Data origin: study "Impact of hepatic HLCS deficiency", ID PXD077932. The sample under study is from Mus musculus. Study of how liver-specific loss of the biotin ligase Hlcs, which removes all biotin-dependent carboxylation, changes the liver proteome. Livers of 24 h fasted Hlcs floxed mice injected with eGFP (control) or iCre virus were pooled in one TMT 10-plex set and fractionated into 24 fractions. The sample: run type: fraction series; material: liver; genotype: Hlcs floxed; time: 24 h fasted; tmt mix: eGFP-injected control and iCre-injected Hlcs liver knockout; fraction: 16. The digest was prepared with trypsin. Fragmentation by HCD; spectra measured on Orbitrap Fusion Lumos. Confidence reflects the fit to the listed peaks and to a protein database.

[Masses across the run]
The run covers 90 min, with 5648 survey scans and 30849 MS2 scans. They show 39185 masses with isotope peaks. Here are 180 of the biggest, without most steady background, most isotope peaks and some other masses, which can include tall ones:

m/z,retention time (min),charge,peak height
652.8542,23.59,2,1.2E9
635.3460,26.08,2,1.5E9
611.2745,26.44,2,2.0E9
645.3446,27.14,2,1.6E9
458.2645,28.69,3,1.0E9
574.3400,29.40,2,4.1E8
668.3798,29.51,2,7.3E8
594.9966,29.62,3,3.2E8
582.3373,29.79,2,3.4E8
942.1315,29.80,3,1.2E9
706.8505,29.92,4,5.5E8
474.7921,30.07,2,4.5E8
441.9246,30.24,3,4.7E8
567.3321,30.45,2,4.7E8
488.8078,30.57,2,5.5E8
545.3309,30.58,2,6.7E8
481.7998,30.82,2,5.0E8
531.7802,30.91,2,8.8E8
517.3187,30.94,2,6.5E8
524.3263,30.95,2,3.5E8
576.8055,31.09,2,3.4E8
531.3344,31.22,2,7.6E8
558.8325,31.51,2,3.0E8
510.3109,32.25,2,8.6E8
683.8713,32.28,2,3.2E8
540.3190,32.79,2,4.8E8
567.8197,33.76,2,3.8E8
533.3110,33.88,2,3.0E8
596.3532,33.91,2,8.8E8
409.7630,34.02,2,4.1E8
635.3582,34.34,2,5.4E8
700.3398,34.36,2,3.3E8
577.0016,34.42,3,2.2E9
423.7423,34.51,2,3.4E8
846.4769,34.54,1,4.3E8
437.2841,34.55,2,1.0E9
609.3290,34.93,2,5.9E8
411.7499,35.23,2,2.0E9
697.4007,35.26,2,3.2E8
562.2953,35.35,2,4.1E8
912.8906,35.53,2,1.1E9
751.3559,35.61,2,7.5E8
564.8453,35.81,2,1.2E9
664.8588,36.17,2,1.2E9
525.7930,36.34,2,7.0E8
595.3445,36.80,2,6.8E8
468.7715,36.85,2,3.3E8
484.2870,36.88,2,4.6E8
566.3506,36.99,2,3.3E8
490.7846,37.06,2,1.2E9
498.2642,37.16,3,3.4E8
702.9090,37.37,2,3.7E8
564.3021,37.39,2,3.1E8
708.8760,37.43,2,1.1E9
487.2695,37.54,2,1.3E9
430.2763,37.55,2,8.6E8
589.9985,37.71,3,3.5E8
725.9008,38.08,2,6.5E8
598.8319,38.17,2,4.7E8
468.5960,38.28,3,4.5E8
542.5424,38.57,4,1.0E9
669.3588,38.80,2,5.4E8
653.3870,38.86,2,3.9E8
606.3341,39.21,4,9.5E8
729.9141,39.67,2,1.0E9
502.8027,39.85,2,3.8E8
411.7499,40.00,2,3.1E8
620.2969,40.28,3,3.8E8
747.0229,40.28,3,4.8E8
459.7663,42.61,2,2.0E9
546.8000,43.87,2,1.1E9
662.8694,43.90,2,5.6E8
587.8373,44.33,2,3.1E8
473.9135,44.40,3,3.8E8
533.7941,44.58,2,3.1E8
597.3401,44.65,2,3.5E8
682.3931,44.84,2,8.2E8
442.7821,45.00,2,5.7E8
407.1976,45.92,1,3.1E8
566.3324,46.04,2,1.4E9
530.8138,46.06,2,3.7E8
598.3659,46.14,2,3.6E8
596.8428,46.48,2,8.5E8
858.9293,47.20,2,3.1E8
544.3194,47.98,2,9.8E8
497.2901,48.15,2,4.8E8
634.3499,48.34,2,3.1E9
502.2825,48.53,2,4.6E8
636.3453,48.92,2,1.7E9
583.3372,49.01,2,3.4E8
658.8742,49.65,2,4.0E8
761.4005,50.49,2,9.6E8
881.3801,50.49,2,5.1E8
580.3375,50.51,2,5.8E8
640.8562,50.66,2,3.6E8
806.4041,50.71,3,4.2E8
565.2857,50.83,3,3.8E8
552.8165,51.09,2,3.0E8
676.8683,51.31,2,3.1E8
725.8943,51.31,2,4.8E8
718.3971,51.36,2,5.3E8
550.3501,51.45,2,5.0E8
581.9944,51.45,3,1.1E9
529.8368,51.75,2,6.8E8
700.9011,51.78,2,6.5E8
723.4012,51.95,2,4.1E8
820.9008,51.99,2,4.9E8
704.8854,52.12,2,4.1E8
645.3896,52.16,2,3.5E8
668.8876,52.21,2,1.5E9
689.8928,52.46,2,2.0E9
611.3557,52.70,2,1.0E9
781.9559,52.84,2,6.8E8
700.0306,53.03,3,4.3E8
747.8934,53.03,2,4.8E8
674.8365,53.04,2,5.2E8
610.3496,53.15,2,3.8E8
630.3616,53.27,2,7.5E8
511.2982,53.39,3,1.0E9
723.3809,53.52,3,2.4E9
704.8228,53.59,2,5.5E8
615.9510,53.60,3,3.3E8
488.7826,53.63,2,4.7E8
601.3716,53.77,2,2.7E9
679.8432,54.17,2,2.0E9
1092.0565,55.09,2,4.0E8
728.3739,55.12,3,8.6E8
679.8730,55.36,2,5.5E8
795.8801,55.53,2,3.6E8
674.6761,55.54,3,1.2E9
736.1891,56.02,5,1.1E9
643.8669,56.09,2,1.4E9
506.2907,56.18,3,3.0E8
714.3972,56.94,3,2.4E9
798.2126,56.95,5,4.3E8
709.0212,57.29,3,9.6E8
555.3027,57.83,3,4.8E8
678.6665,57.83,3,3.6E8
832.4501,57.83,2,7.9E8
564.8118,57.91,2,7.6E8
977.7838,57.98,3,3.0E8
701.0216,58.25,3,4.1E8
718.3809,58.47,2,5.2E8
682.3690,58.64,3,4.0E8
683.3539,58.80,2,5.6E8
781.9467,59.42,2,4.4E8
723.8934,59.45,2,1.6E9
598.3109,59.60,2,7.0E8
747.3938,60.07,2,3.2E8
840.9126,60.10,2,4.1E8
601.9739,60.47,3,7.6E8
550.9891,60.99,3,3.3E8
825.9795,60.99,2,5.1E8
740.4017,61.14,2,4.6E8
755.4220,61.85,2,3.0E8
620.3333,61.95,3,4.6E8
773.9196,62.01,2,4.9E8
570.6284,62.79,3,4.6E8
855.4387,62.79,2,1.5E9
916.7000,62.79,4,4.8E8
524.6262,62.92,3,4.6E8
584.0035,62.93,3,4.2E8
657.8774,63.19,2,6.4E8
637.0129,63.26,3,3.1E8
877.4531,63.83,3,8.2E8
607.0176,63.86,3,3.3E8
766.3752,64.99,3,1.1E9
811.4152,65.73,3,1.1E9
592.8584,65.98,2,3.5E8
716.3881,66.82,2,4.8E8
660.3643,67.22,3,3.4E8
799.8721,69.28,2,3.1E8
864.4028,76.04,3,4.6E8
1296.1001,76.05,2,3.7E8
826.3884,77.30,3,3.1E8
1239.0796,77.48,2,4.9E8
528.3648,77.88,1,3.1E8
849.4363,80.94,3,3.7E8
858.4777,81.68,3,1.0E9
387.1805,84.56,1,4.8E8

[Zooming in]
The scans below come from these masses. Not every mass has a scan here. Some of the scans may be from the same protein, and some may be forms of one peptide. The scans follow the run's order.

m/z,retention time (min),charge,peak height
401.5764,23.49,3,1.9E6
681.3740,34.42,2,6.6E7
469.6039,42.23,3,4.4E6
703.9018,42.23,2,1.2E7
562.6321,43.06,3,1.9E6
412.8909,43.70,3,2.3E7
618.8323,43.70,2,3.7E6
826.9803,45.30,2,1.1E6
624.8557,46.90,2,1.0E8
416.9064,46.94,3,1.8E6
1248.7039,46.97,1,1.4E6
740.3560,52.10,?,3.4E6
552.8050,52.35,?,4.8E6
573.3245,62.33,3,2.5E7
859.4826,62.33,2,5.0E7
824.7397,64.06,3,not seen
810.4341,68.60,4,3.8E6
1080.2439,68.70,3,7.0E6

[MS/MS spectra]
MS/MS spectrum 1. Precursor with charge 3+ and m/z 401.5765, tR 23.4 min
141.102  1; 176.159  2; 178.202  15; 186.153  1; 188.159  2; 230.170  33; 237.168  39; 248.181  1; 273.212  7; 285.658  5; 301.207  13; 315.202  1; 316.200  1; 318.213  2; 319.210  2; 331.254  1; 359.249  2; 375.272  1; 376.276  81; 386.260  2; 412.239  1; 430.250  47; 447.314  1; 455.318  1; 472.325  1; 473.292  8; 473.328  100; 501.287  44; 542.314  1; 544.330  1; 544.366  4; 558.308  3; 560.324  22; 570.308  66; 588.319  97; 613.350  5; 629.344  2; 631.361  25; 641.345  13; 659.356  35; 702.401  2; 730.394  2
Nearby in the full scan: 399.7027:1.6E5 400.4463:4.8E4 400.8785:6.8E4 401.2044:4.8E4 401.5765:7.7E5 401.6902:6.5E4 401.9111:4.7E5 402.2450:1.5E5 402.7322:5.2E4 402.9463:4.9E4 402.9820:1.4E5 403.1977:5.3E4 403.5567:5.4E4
Matched peaks:
376.28  y1
473.33  y2
237.17  y2 2+
544.37  y3
316.20  y4 2+
301.21  b1
430.25  b2
501.29  b3
659.36  b5
730.39  b6
359.25  y1-NH3
455.32  y2-H2O
412.24  b2-H2O
641.35  b5-H2O
273.21  a1
473.29  a3
631.36  a5
702.40  a6
230.17  whole tag
Match: (+229.16)-AEAASAPK(+229.16)
Conf.: 70%
Next best: (+229.16)-AEAAASPK(+229.16) - 5%; none of these - 25%
The peaks leave doubt about the order of one residue pair.

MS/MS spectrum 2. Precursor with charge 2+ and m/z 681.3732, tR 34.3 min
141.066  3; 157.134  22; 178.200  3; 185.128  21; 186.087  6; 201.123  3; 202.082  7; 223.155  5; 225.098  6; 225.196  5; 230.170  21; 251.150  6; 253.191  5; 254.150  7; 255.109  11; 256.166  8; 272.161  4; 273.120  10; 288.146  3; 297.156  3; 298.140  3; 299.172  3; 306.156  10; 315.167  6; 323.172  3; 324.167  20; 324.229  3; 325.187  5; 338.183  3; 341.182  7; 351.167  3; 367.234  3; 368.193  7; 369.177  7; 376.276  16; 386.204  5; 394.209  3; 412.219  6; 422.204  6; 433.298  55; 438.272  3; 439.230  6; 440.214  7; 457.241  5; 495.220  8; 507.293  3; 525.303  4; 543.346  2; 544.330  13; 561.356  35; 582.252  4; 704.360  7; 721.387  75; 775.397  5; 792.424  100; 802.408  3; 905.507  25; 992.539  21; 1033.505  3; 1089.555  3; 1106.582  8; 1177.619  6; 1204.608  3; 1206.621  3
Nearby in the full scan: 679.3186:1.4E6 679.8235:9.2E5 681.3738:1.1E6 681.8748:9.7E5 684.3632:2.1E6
Matched peaks:
1033.51  y8
230.17  whole tag
Match: (+229.16)-VQVYQEPNR
Conf.: 30%
Next best: none of these - 70%
Protein: Phosphoribosyl pyrophosphate synthase-associated protein 2 (Prpsap2, Q8R574), if the peptide is right

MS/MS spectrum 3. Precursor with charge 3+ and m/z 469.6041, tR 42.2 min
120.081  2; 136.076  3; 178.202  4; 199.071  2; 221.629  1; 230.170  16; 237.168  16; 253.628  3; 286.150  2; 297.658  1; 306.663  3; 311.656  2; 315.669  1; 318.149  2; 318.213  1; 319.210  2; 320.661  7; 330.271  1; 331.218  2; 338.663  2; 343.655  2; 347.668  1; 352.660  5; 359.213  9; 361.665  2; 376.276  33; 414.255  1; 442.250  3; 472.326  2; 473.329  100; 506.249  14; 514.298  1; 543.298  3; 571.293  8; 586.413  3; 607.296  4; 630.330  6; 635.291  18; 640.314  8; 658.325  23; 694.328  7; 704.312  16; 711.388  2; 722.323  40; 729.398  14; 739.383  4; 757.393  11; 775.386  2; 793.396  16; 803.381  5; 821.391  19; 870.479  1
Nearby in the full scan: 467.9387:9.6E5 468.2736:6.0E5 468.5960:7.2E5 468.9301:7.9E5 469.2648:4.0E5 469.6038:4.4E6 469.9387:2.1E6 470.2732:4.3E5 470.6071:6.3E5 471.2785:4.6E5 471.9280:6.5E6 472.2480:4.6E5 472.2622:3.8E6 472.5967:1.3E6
Matched peaks:
376.28  y1
473.33  y2
237.17  y2 2+
586.41  y3
359.21  b1
506.25  b2
635.29  b3
722.32  b4
821.39  b5
442.25  b2-CH4SO
571.29  b3-CH4SO
658.33  b4-CH4SO
704.31  b4-H2O
757.39  b5-CH4SO
803.38  b5-H2O
870.48  b6-CH4SO
331.22  a1
607.30  a3
694.33  a4
793.40  a5
230.17  whole tag
Match: (+229.16)-EM(+15.99)ESVIPK(+229.16)
Conf.: 99%
Protein: Oxysterol-binding protein-related protein 1 (Osbpl1a, Q91XL9)

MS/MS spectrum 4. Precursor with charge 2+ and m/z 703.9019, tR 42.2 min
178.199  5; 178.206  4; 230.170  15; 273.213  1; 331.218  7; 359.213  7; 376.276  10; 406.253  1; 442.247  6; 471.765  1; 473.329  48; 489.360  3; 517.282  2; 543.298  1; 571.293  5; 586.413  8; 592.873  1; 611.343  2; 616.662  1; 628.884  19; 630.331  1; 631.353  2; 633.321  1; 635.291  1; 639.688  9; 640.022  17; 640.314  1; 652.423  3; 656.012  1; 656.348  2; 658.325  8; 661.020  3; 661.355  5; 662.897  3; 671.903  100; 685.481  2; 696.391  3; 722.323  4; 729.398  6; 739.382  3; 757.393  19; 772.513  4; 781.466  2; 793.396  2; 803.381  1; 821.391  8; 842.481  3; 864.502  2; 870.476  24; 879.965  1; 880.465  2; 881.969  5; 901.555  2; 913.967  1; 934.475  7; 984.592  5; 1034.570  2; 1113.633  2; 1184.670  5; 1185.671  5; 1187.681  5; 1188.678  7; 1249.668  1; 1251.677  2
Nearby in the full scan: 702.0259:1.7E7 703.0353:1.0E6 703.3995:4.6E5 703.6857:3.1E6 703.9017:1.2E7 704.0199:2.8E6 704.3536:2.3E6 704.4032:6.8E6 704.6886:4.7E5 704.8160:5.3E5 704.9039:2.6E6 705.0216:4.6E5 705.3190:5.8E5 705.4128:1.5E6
The same neutral mass as scan 3, in a different charge state and at about the same time. The peaks in common include that scan's b1, b3, b4, b5, y1, y2 and y3.
Matched peaks:
376.28  y1
473.33  y2
586.41  y3
685.48  y4
772.51  y5
901.56  y6
359.21  b1
635.29  b3
722.32  b4
821.39  b5
934.48  b6
984.59  y7-CH4SO
442.25  b2-CH4SO
571.29  b3-CH4SO
658.33  b4-CH4SO
757.39  b5-CH4SO
803.38  b5-H2O
870.48  b6-CH4SO
331.22  a1
793.40  a5
671.90  precursor-CH4SO 2+
230.17  whole tag
Match: (+229.16)-EM(+15.99)ESVIPK(+229.16)
Conf.: 99%
Protein: Oxysterol-binding protein-related protein 1 (Osbpl1a, Q91XL9)

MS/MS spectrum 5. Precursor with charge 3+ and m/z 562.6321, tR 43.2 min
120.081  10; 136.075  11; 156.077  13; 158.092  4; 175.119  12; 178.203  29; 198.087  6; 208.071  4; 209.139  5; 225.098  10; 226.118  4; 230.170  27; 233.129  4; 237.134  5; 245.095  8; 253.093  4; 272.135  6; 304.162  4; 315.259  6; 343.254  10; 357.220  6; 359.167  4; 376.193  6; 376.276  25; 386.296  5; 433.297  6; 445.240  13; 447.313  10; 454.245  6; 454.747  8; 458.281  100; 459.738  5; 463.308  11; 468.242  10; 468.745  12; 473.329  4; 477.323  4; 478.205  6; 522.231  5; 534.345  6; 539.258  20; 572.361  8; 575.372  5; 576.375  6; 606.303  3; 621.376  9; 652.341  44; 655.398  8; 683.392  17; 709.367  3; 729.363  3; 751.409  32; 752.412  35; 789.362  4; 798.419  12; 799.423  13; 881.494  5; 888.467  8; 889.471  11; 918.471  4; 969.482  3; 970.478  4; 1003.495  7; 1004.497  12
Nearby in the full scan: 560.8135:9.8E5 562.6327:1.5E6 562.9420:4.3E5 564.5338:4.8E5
Matched peaks:
175.12  y1
376.19  y3
539.26  y4
652.34  y5
751.41  y6
888.47  y7
1003.50  y8
343.25  b1
458.28  b2
683.39  b4
798.42  b5
468.24  b6 2+
158.09  y1-NH3
272.14  y2-NH3
359.17  y3-NH3
522.23  y4-NH3
315.26  a1
655.40  a4
209.14  internal HV-CO
225.10  internal N(+0.98)H-CO
226.12  internal PQ
237.13  internal HV
253.09  internal N(+0.98)H
478.21  internal PQN(+0.98)H
136.08  immonium Y
230.17  whole tag
Match: (+229.16)-LDPQN(+0.98)HVLYSNR
Conf.: 99%
Protein: Stress-induced-phosphoprotein 1 (Stip1, Q60864)

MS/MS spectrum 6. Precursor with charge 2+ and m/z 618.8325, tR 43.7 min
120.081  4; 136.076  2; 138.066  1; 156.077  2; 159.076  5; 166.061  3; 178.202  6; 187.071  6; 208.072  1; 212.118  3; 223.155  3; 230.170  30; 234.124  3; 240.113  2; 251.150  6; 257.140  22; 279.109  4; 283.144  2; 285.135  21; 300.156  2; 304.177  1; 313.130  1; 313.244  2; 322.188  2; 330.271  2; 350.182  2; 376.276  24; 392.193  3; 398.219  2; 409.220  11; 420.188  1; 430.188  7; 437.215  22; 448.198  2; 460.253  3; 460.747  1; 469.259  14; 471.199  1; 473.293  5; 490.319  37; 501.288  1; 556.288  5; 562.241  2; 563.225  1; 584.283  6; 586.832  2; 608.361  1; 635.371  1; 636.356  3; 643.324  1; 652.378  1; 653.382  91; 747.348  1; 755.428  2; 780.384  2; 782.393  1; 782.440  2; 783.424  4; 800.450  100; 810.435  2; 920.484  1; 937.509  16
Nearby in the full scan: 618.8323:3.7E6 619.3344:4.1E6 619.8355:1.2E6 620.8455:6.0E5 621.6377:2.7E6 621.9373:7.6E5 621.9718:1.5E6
Matched peaks:
376.28  y1
490.32  y2
653.38  y3
800.45  y4
937.51  y5
469.26  y5 2+
187.07  b2
300.16  b3
437.22  b4
584.28  b5
747.35  b6
473.29  y2-NH3
635.37  y3-H2O
636.36  y3-NH3
782.44  y4-H2O
783.42  y4-NH3
920.48  y5-NH3
460.75  y5-NH3 2+
159.08  a2
409.22  a4
556.29  a5
223.16  internal IH-CO
251.15  internal IH
257.14  internal HF-CO
285.14  internal HF
322.19  internal AIH
398.22  internal IHF
448.20  internal HFY
562.24  internal HFYN
120.08  immonium F
136.08  immonium Y
230.17  whole tag
Match: DAIHFYNK(+229.16)
Conf.: 99%
Protein: Stress-induced-phosphoprotein 1 (Stip1, Q60864)

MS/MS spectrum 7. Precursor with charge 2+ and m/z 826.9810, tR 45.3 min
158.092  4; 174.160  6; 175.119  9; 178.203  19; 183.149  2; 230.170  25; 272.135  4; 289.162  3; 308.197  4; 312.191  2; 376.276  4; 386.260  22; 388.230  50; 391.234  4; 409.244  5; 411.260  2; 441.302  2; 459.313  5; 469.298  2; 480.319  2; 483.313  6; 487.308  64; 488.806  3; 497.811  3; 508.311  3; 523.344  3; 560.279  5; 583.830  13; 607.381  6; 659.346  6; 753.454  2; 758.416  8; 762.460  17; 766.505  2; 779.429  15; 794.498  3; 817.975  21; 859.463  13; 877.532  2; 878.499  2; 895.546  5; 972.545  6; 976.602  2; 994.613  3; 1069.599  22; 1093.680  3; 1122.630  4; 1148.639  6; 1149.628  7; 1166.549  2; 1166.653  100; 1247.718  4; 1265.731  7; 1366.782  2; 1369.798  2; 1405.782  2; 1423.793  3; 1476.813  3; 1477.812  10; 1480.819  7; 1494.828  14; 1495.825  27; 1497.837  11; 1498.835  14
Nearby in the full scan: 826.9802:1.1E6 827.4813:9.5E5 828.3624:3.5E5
Matched peaks:
175.12  y1
289.16  y3
388.23  y4
560.28  y6
659.35  y7
758.42  y8
859.46  y9
972.55  y10
1069.60  y11
1166.65  y12
583.83  y12 2+
762.46  y13 2+
487.31  b2
794.50  b5
895.55  b6
994.61  b7
497.81  b7 2+
1093.68  b8
1265.73  b10
158.09  y1-NH3
272.14  y3-NH3
1148.64  y12-H2O
1149.63  y12-NH3
753.45  y13-H2O 2+
469.30  b2-H2O
877.53  b6-H2O
976.60  b7-H2O
488.81  b7-H2O 2+
1247.72  b10-H2O
459.31  a2
766.51  a5
817.98  precursor-H2O 2+
308.20  internal PPI
312.19  internal PIT
409.24  internal PPIT
411.26  internal PITV
508.31  internal PPITV
607.38  internal PPITVV
230.17  whole tag
Match: EK(+229.16)PPITVVGDVGGR
Conf.: 99%
Protein: Phosphoribosyl pyrophosphate synthase-associated protein 2 (Prpsap2, Q8R574) (or a close relative)

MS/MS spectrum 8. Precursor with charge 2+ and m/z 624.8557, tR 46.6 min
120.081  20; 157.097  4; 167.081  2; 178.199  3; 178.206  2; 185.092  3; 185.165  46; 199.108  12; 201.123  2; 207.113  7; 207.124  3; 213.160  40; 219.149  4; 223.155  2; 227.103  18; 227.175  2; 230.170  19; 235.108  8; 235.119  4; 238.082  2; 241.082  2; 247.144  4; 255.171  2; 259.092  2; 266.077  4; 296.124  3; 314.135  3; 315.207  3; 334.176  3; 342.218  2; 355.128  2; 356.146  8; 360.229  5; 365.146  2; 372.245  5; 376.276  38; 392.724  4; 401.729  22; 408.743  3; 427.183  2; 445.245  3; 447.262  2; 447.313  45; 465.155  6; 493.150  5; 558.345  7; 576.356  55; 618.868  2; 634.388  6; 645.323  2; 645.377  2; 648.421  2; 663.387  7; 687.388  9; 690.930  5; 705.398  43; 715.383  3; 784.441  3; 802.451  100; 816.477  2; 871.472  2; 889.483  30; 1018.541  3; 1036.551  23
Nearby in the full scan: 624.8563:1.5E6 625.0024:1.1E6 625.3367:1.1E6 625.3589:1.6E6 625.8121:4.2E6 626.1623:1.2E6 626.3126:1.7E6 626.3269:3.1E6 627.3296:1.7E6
Matched peaks:
376.28  y1
447.31  y2
576.36  y3
705.40  y4
802.45  y5
401.73  y5 2+
889.48  y6
445.25  y6 2+
1036.55  y7
213.16  b2
360.23  b3
447.26  b4
558.35  y3-H2O
687.39  y4-H2O
784.44  y5-H2O
392.72  y5-H2O 2+
871.47  y6-H2O
1018.54  y7-H2O
342.22  b3-H2O
185.17  a2
157.10  internal SP-CO
167.08  internal SP-H2O
185.09  internal SP
199.11  internal PE-CO
207.11  internal FS-CO
219.15  internal VF-CO
227.10  internal PE
235.11  internal FS
241.08  internal EE-H2O
247.14  internal VF
259.09  internal EE
296.12  internal SPE-H2O
314.14  internal SPE
334.18  internal VFS
356.15  internal PEE
427.18  internal PEEA
120.08  immonium F
230.17  whole tag
Match: IVFSPEEAK(+229.16)
Conf.: 99%
Protein: Succinate--CoA ligase [ADP-forming] subunit beta, mitochondrial (Sucla2, Q9Z2I9)

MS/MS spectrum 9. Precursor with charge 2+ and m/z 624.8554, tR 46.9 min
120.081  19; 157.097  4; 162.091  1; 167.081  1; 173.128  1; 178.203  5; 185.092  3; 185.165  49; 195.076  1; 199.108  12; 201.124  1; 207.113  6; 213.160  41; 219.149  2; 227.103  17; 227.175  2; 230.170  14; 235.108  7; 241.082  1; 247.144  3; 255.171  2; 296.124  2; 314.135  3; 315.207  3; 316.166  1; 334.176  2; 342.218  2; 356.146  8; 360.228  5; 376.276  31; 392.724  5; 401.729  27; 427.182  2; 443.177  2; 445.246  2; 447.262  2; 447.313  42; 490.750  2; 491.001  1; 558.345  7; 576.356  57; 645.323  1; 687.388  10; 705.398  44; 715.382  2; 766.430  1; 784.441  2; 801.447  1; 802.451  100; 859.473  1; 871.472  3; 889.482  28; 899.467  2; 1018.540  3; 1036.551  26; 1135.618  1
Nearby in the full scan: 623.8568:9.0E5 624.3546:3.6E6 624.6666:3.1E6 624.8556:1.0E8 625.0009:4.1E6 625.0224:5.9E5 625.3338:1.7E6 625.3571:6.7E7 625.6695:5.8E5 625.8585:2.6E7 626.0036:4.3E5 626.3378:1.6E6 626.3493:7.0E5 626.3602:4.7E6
The same precursor as scan 8 and at about the same time. Recurring here: that scan's y2, y3, y4, y5, y5 2+, y6, y6 2+ and y7.
Matched peaks:
376.28  y1
447.31  y2
576.36  y3
705.40  y4
802.45  y5
401.73  y5 2+
889.48  y6
445.25  y6 2+
1036.55  y7
1135.62  y8
213.16  b2
360.23  b3
447.26  b4
558.35  y3-H2O
687.39  y4-H2O
784.44  y5-H2O
392.72  y5-H2O 2+
871.47  y6-H2O
1018.54  y7-H2O
342.22  b3-H2O
185.17  a2
157.10  internal SP-CO
167.08  internal SP-H2O
185.09  internal SP
199.11  internal PE-CO
207.11  internal FS-CO
219.15  internal VF-CO
227.10  internal PE
235.11  internal FS
247.14  internal VF
296.12  internal SPE-H2O
314.14  internal SPE
316.17  internal VFS-H2O
334.18  internal VFS
356.15  internal PEE
427.18  internal PEEA
443.18  internal SPEE
120.08  immonium F
230.17  whole tag
Match: IVFSPEEAK(+229.16)
Conf.: 99%
Protein: Succinate--CoA ligase [ADP-forming] subunit beta, mitochondrial (Sucla2, Q9Z2I9)

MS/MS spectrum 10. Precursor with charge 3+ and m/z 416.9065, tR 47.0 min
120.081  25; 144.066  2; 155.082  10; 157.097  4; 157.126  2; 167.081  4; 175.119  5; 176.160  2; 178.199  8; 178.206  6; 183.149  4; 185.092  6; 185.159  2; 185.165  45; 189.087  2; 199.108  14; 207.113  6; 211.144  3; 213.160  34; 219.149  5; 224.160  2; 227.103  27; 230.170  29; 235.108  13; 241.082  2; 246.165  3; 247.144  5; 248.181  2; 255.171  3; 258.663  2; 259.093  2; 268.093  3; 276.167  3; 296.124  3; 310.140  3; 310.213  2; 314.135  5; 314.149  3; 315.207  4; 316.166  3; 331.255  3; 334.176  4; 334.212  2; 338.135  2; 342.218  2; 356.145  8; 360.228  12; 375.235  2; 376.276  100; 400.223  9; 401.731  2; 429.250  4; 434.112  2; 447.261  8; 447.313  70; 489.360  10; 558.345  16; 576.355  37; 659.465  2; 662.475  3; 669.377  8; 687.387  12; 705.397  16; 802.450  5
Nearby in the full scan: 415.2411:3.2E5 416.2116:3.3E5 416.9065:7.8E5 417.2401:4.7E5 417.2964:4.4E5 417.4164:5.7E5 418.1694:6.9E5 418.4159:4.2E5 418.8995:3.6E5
Same neutral mass as scan 8, at another charge and at about the same time. Recurring here: scan 8's b3, b4, y1, y2, y3, y4, y5 and y5 2+.
Matched peaks:
376.28  y1
447.31  y2
224.16  y2 2+
576.36  y3
705.40  y4
802.45  y5
401.73  y5 2+
213.16  b2
360.23  b3
447.26  b4
558.35  y3-H2O
687.39  y4-H2O
342.22  b3-H2O
429.25  b4-H2O
185.17  a2
157.10  internal SP-CO
167.08  internal SP-H2O
185.09  internal SP
199.11  internal PE-CO
207.11  internal FS-CO
219.15  internal VF-CO
227.10  internal PE
235.11  internal FS
241.08  internal EE-H2O
247.14  internal VF
259.09  internal EE
296.12  internal SPE-H2O
314.14  internal SPE
316.17  internal VFS-H2O
334.18  internal VFS
338.14  internal PEE-H2O
356.15  internal PEE
120.08  immonium F
230.17  whole tag
Match: IVFSPEEAK(+229.16)
Conf.: 99%
Protein: Succinate--CoA ligase [ADP-forming] subunit beta, mitochondrial (Sucla2, Q9Z2I9)

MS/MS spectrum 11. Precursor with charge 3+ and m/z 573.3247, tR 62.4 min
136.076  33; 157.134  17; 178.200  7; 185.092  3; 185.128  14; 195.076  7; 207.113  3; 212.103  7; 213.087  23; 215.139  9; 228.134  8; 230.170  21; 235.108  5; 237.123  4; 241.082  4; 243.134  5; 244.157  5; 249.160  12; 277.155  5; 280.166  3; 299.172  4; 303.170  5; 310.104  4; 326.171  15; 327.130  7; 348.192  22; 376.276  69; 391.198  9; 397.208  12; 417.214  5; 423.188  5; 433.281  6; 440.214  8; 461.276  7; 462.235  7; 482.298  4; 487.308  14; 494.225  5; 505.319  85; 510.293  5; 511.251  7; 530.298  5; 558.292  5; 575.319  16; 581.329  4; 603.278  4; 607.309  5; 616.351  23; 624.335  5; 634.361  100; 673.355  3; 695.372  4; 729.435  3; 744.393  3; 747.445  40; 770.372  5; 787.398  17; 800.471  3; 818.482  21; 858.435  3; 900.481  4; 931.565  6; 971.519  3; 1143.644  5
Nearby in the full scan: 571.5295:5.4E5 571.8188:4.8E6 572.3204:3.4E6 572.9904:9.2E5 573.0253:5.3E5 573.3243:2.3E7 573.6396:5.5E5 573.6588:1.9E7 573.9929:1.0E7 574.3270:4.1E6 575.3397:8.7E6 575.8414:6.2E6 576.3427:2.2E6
Matched peaks:
376.28  y1
505.32  y2
634.36  y3
747.45  y4
818.48  y5
931.57  y6
1143.64  y8
185.13  b2
348.19  b3
461.28  b4
575.32  b5
787.40  b7
900.48  b8
971.52  b9
487.31  y2-H2O
244.16  y2-H2O 2+
616.35  y3-H2O
729.44  y4-H2O
800.47  y5-H2O
558.29  b5-NH3
770.37  b7-NH3
157.13  a2
433.28  a4
185.09  internal PD-CO
207.11  internal AY-CO
212.10  internal NP
213.09  internal PD
215.14  internal LE-CO
228.13  internal IN
235.11  internal AY
243.13  internal LE
249.16  internal YI-CO
277.16  internal YI
326.17  internal PDL
327.13  internal NPD
391.20  internal YIN
397.21  internal PDLA
440.21  internal INPD
462.24  internal AYIN
510.29  internal PDLAL
136.08  immonium Y
230.17  whole tag
Match: LAYINPDLALEEK(+229.16)
Conf.: 99%
Protein: Stress-induced-phosphoprotein 1 (Stip1, Q60864)

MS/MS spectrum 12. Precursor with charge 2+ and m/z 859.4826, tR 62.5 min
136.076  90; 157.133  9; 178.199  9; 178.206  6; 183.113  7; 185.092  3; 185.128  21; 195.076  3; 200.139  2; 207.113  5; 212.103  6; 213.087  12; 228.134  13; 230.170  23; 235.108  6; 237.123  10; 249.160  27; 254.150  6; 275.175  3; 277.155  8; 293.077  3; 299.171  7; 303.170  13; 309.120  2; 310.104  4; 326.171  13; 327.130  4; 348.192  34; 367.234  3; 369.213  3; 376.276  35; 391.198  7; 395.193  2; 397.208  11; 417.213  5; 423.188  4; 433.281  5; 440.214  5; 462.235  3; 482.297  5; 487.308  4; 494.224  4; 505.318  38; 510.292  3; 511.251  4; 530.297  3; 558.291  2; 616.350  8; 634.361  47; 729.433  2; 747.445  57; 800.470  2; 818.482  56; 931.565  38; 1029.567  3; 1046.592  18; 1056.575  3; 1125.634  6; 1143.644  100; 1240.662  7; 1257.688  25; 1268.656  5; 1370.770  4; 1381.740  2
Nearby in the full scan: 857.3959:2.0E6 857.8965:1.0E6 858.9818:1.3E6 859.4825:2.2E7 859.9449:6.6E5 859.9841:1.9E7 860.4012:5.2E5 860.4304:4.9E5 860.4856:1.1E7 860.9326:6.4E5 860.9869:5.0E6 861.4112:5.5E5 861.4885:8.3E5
Same neutral mass as scan 11, at another charge and at about the same time. The peaks in common include that scan's b3, y1, y2, y3, y4, y5, y6 and y8.
Matched peaks:
376.28  y1
505.32  y2
634.36  y3
747.45  y4
818.48  y5
931.57  y6
1046.59  y7
1143.64  y8
1257.69  y9
1370.77  y10
185.13  b2
348.19  b3
487.31  y2-H2O
616.35  y3-H2O
729.43  y4-H2O
800.47  y5-H2O
1029.57  y7-NH3
1125.63  y8-H2O
1240.66  y9-NH3
558.29  b5-NH3
157.13  a2
185.09  internal PD-CO
200.14  internal IN-CO
207.11  internal AY-CO
212.10  internal NP
213.09  internal PD
228.13  internal IN
235.11  internal AY
249.16  internal YI-CO
277.16  internal YI
326.17  internal PDL
327.13  internal NPD
391.20  internal YIN
397.21  internal PDLA
440.21  internal INPD
462.24  internal AYIN
510.29  internal PDLAL
136.08  immonium Y
230.17  whole tag
Match: LAYINPDLALEEK(+229.16)
Conf.: 99%
Protein: Stress-induced-phosphoprotein 1 (Stip1, Q60864)

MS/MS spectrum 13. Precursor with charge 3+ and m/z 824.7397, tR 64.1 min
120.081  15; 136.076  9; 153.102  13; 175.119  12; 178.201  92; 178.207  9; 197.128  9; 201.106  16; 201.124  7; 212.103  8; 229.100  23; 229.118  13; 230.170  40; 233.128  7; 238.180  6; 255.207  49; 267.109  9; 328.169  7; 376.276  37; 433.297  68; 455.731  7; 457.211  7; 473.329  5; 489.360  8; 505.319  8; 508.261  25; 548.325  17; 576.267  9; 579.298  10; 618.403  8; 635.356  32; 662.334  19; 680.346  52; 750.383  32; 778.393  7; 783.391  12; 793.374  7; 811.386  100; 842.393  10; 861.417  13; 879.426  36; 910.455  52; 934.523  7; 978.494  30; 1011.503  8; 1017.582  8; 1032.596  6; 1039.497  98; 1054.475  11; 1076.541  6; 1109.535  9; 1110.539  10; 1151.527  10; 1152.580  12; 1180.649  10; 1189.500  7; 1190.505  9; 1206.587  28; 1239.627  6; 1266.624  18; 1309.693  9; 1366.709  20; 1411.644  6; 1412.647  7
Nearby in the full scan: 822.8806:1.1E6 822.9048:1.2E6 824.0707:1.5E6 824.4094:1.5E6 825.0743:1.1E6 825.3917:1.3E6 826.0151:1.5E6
Matched peaks:
376.28  y1
433.30  y2
548.33  y3
635.36  y4
750.38  y5
879.43  y6
978.49  y7
1109.54  y8
1206.59  y9
508.26  b2
579.30  b3
680.35  b4
811.39  b5
910.46  b6
1039.50  b7
1152.58  b8
1266.62  b9
861.42  y6-H2O
662.33  b4-H2O
793.37  b5-H2O
783.39  a5
1011.50  a7
201.11  internal PM-CO
201.12  internal VE-CO
212.10  internal NP
229.10  internal PM
229.12  internal VE
328.17  internal PMV
457.21  internal PMVE
136.08  immonium Y
230.17  whole tag
1110.54  y8 M+1
Match: (+229.16)-YDATMVEINPMVEDSDGK(+229.16)
Conf.: 99%
Protein: Succinate--CoA ligase [ADP-forming] subunit beta, mitochondrial (Sucla2, Q9Z2I9)

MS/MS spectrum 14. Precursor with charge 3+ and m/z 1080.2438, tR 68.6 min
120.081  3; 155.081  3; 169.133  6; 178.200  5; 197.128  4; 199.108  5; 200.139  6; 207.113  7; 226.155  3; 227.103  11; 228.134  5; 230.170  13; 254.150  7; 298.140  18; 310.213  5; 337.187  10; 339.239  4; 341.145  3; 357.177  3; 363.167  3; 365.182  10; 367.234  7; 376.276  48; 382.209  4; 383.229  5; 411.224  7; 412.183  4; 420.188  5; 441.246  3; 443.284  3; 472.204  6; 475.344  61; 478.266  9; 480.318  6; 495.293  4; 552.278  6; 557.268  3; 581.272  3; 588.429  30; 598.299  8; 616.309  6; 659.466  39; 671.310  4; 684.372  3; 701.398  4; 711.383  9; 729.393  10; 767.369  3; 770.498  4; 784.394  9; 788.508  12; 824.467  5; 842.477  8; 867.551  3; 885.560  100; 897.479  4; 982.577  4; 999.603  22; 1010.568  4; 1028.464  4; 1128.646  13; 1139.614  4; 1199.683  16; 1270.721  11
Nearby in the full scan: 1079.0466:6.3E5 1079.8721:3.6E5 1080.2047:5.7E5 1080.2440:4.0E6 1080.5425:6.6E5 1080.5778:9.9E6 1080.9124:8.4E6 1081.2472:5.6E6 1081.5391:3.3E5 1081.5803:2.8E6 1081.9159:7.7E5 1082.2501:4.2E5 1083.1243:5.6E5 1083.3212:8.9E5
Matched peaks:
376.28  y1
475.34  y2
588.43  y3
659.47  y4
788.51  y5
885.56  y6
443.28  y6 2+
999.60  y7
1128.65  y8
1199.68  y9
1270.72  y10
363.17  b3
420.19  b4
616.31  b6
729.39  b7
842.48  b8
770.50  y5-H2O
867.55  y6-H2O
982.58  y7-NH3
598.30  b6-H2O
711.38  b7-H2O
824.47  b8-H2O
207.11  a2
701.40  a7
155.08  internal GP
169.13  internal PV-CO
197.13  internal PV
199.11  internal PE-CO
200.14  internal NI-CO
227.10  internal PE
228.13  internal NI
254.15  internal GPV
298.14  internal PEA
310.21  internal PVL
341.15  internal ENP
357.18  internal NIE
367.23  internal GPVL
382.21  internal QGPV
411.22  internal PEAI
412.18  internal AENP
472.20  internal NIED
480.32  internal PVLIG
120.08  immonium F
230.17  whole tag
Match: SFQGPVLIGSAQGGVNIEDVAAENPEAIVK(+229.16)
Conf.: 99%
Protein: Succinate--CoA ligase [ADP-forming] subunit beta, mitochondrial (Sucla2, Q9Z2I9)

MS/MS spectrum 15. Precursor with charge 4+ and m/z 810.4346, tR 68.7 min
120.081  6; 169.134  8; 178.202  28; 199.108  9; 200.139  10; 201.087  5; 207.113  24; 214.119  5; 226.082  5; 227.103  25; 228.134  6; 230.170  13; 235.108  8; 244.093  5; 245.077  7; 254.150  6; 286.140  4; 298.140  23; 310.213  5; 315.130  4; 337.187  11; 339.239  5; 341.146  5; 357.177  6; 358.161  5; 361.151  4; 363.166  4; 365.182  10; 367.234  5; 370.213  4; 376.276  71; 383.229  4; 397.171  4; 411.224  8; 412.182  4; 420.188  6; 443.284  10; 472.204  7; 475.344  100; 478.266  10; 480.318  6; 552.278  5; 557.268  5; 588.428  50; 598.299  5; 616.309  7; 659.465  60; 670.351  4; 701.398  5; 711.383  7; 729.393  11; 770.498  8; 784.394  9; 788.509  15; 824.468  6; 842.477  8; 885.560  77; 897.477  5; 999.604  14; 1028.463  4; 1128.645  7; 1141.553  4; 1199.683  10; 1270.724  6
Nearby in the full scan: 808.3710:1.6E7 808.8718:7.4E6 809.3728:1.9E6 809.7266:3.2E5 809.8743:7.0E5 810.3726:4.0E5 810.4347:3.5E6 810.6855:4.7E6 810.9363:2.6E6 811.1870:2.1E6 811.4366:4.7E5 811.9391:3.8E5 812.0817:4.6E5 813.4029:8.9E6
Same neutral mass as scan 14, in a different charge state and at about the same time. Recurring here: that scan's y4, y5, y6, y6 2+, y7, y8, y9 and y10.
Matched peaks:
376.28  y1
475.34  y2
588.43  y3
659.47  y4
788.51  y5
885.56  y6
443.28  y6 2+
999.60  y7
1128.65  y8
1199.68  y9
1270.72  y10
235.11  b2
363.17  b3
420.19  b4
616.31  b6
729.39  b7
842.48  b8
770.50  y5-H2O
598.30  b6-H2O
711.38  b7-H2O
824.47  b8-H2O
207.11  a2
701.40  a7
199.11  internal PE-CO
200.14  internal NI-CO
201.09  internal AE
214.12  internal VN
226.08  internal EN-H2O
227.10  internal PE
228.13  internal NI
244.09  internal EN
245.08  internal ED
254.15  internal GPV
286.14  internal DVA
298.14  internal PEA
310.21  internal PVL
315.13  internal AEN
341.15  internal ENP
357.18  internal NIE
358.16  internal IED
367.23  internal GPVL
411.22  internal PEAI
412.18  internal AENP
472.20  internal NIED
480.32  internal PVLIG
120.08  immonium F
230.17  whole tag
Match: SFQGPVLIGSAQGGVNIEDVAAENPEAIVK(+229.16)
Conf.: 99%
Protein: Succinate--CoA ligase [ADP-forming] subunit beta, mitochondrial (Sucla2, Q9Z2I9)

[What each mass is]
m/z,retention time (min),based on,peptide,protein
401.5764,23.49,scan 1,(+229.16)-AEAASAPK(+229.16) (uncertain),-
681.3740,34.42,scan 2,(+229.16)-VQVYQEPNR (only a guess),"Prpsap2, if the peptide is right"
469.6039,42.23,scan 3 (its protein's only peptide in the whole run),(+229.16)-EM(+15.99)ESVIPK(+229.16),Osbpl1a (rests on one peptide)
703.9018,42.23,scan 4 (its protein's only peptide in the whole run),(+229.16)-EM(+15.99)ESVIPK(+229.16),Osbpl1a (rests on one peptide)
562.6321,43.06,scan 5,(+229.16)-LDPQN(+0.98)HVLYSNR,Stip1
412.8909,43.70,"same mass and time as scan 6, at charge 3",DAIHFYNK(+229.16),Stip1
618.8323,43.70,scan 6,DAIHFYNK(+229.16),Stip1
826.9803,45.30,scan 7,EK(+229.16)PPITVVGDVGGR,Prpsap2 (or a close relative)
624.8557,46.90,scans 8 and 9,IVFSPEEAK(+229.16),Sucla2
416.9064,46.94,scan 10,IVFSPEEAK(+229.16),Sucla2
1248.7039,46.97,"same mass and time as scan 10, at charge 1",IVFSPEEAK(+229.16),Sucla2
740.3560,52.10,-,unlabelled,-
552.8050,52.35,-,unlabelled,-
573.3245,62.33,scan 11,LAYINPDLALEEK(+229.16),Stip1
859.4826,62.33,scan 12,LAYINPDLALEEK(+229.16),Stip1
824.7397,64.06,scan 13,(+229.16)-YDATMVEINPMVEDSDGK(+229.16),Sucla2
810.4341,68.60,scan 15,SFQGPVLIGSAQGGVNIEDVAAENPEAIVK(+229.16),Sucla2
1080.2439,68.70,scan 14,SFQGPVLIGSAQGGVNIEDVAAENPEAIVK(+229.16),Sucla2

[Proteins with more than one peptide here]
- Scans 5, 6, 11 and 12: 3 peptides of Stress-induced-phosphoprotein 1 (Stip1, Q60864). These scans cover residues 33-44, 318-325 and 352-364 of its 543 residues.
- Scans 8, 9, 10, 13, 14 and 15: 3 peptides of Succinate--CoA ligase [ADP-forming] subunit beta, mitochondrial (Sucla2, Q9Z2I9). These scans cover residues 121-129, 176-205 and 250-267 of its 463 residues.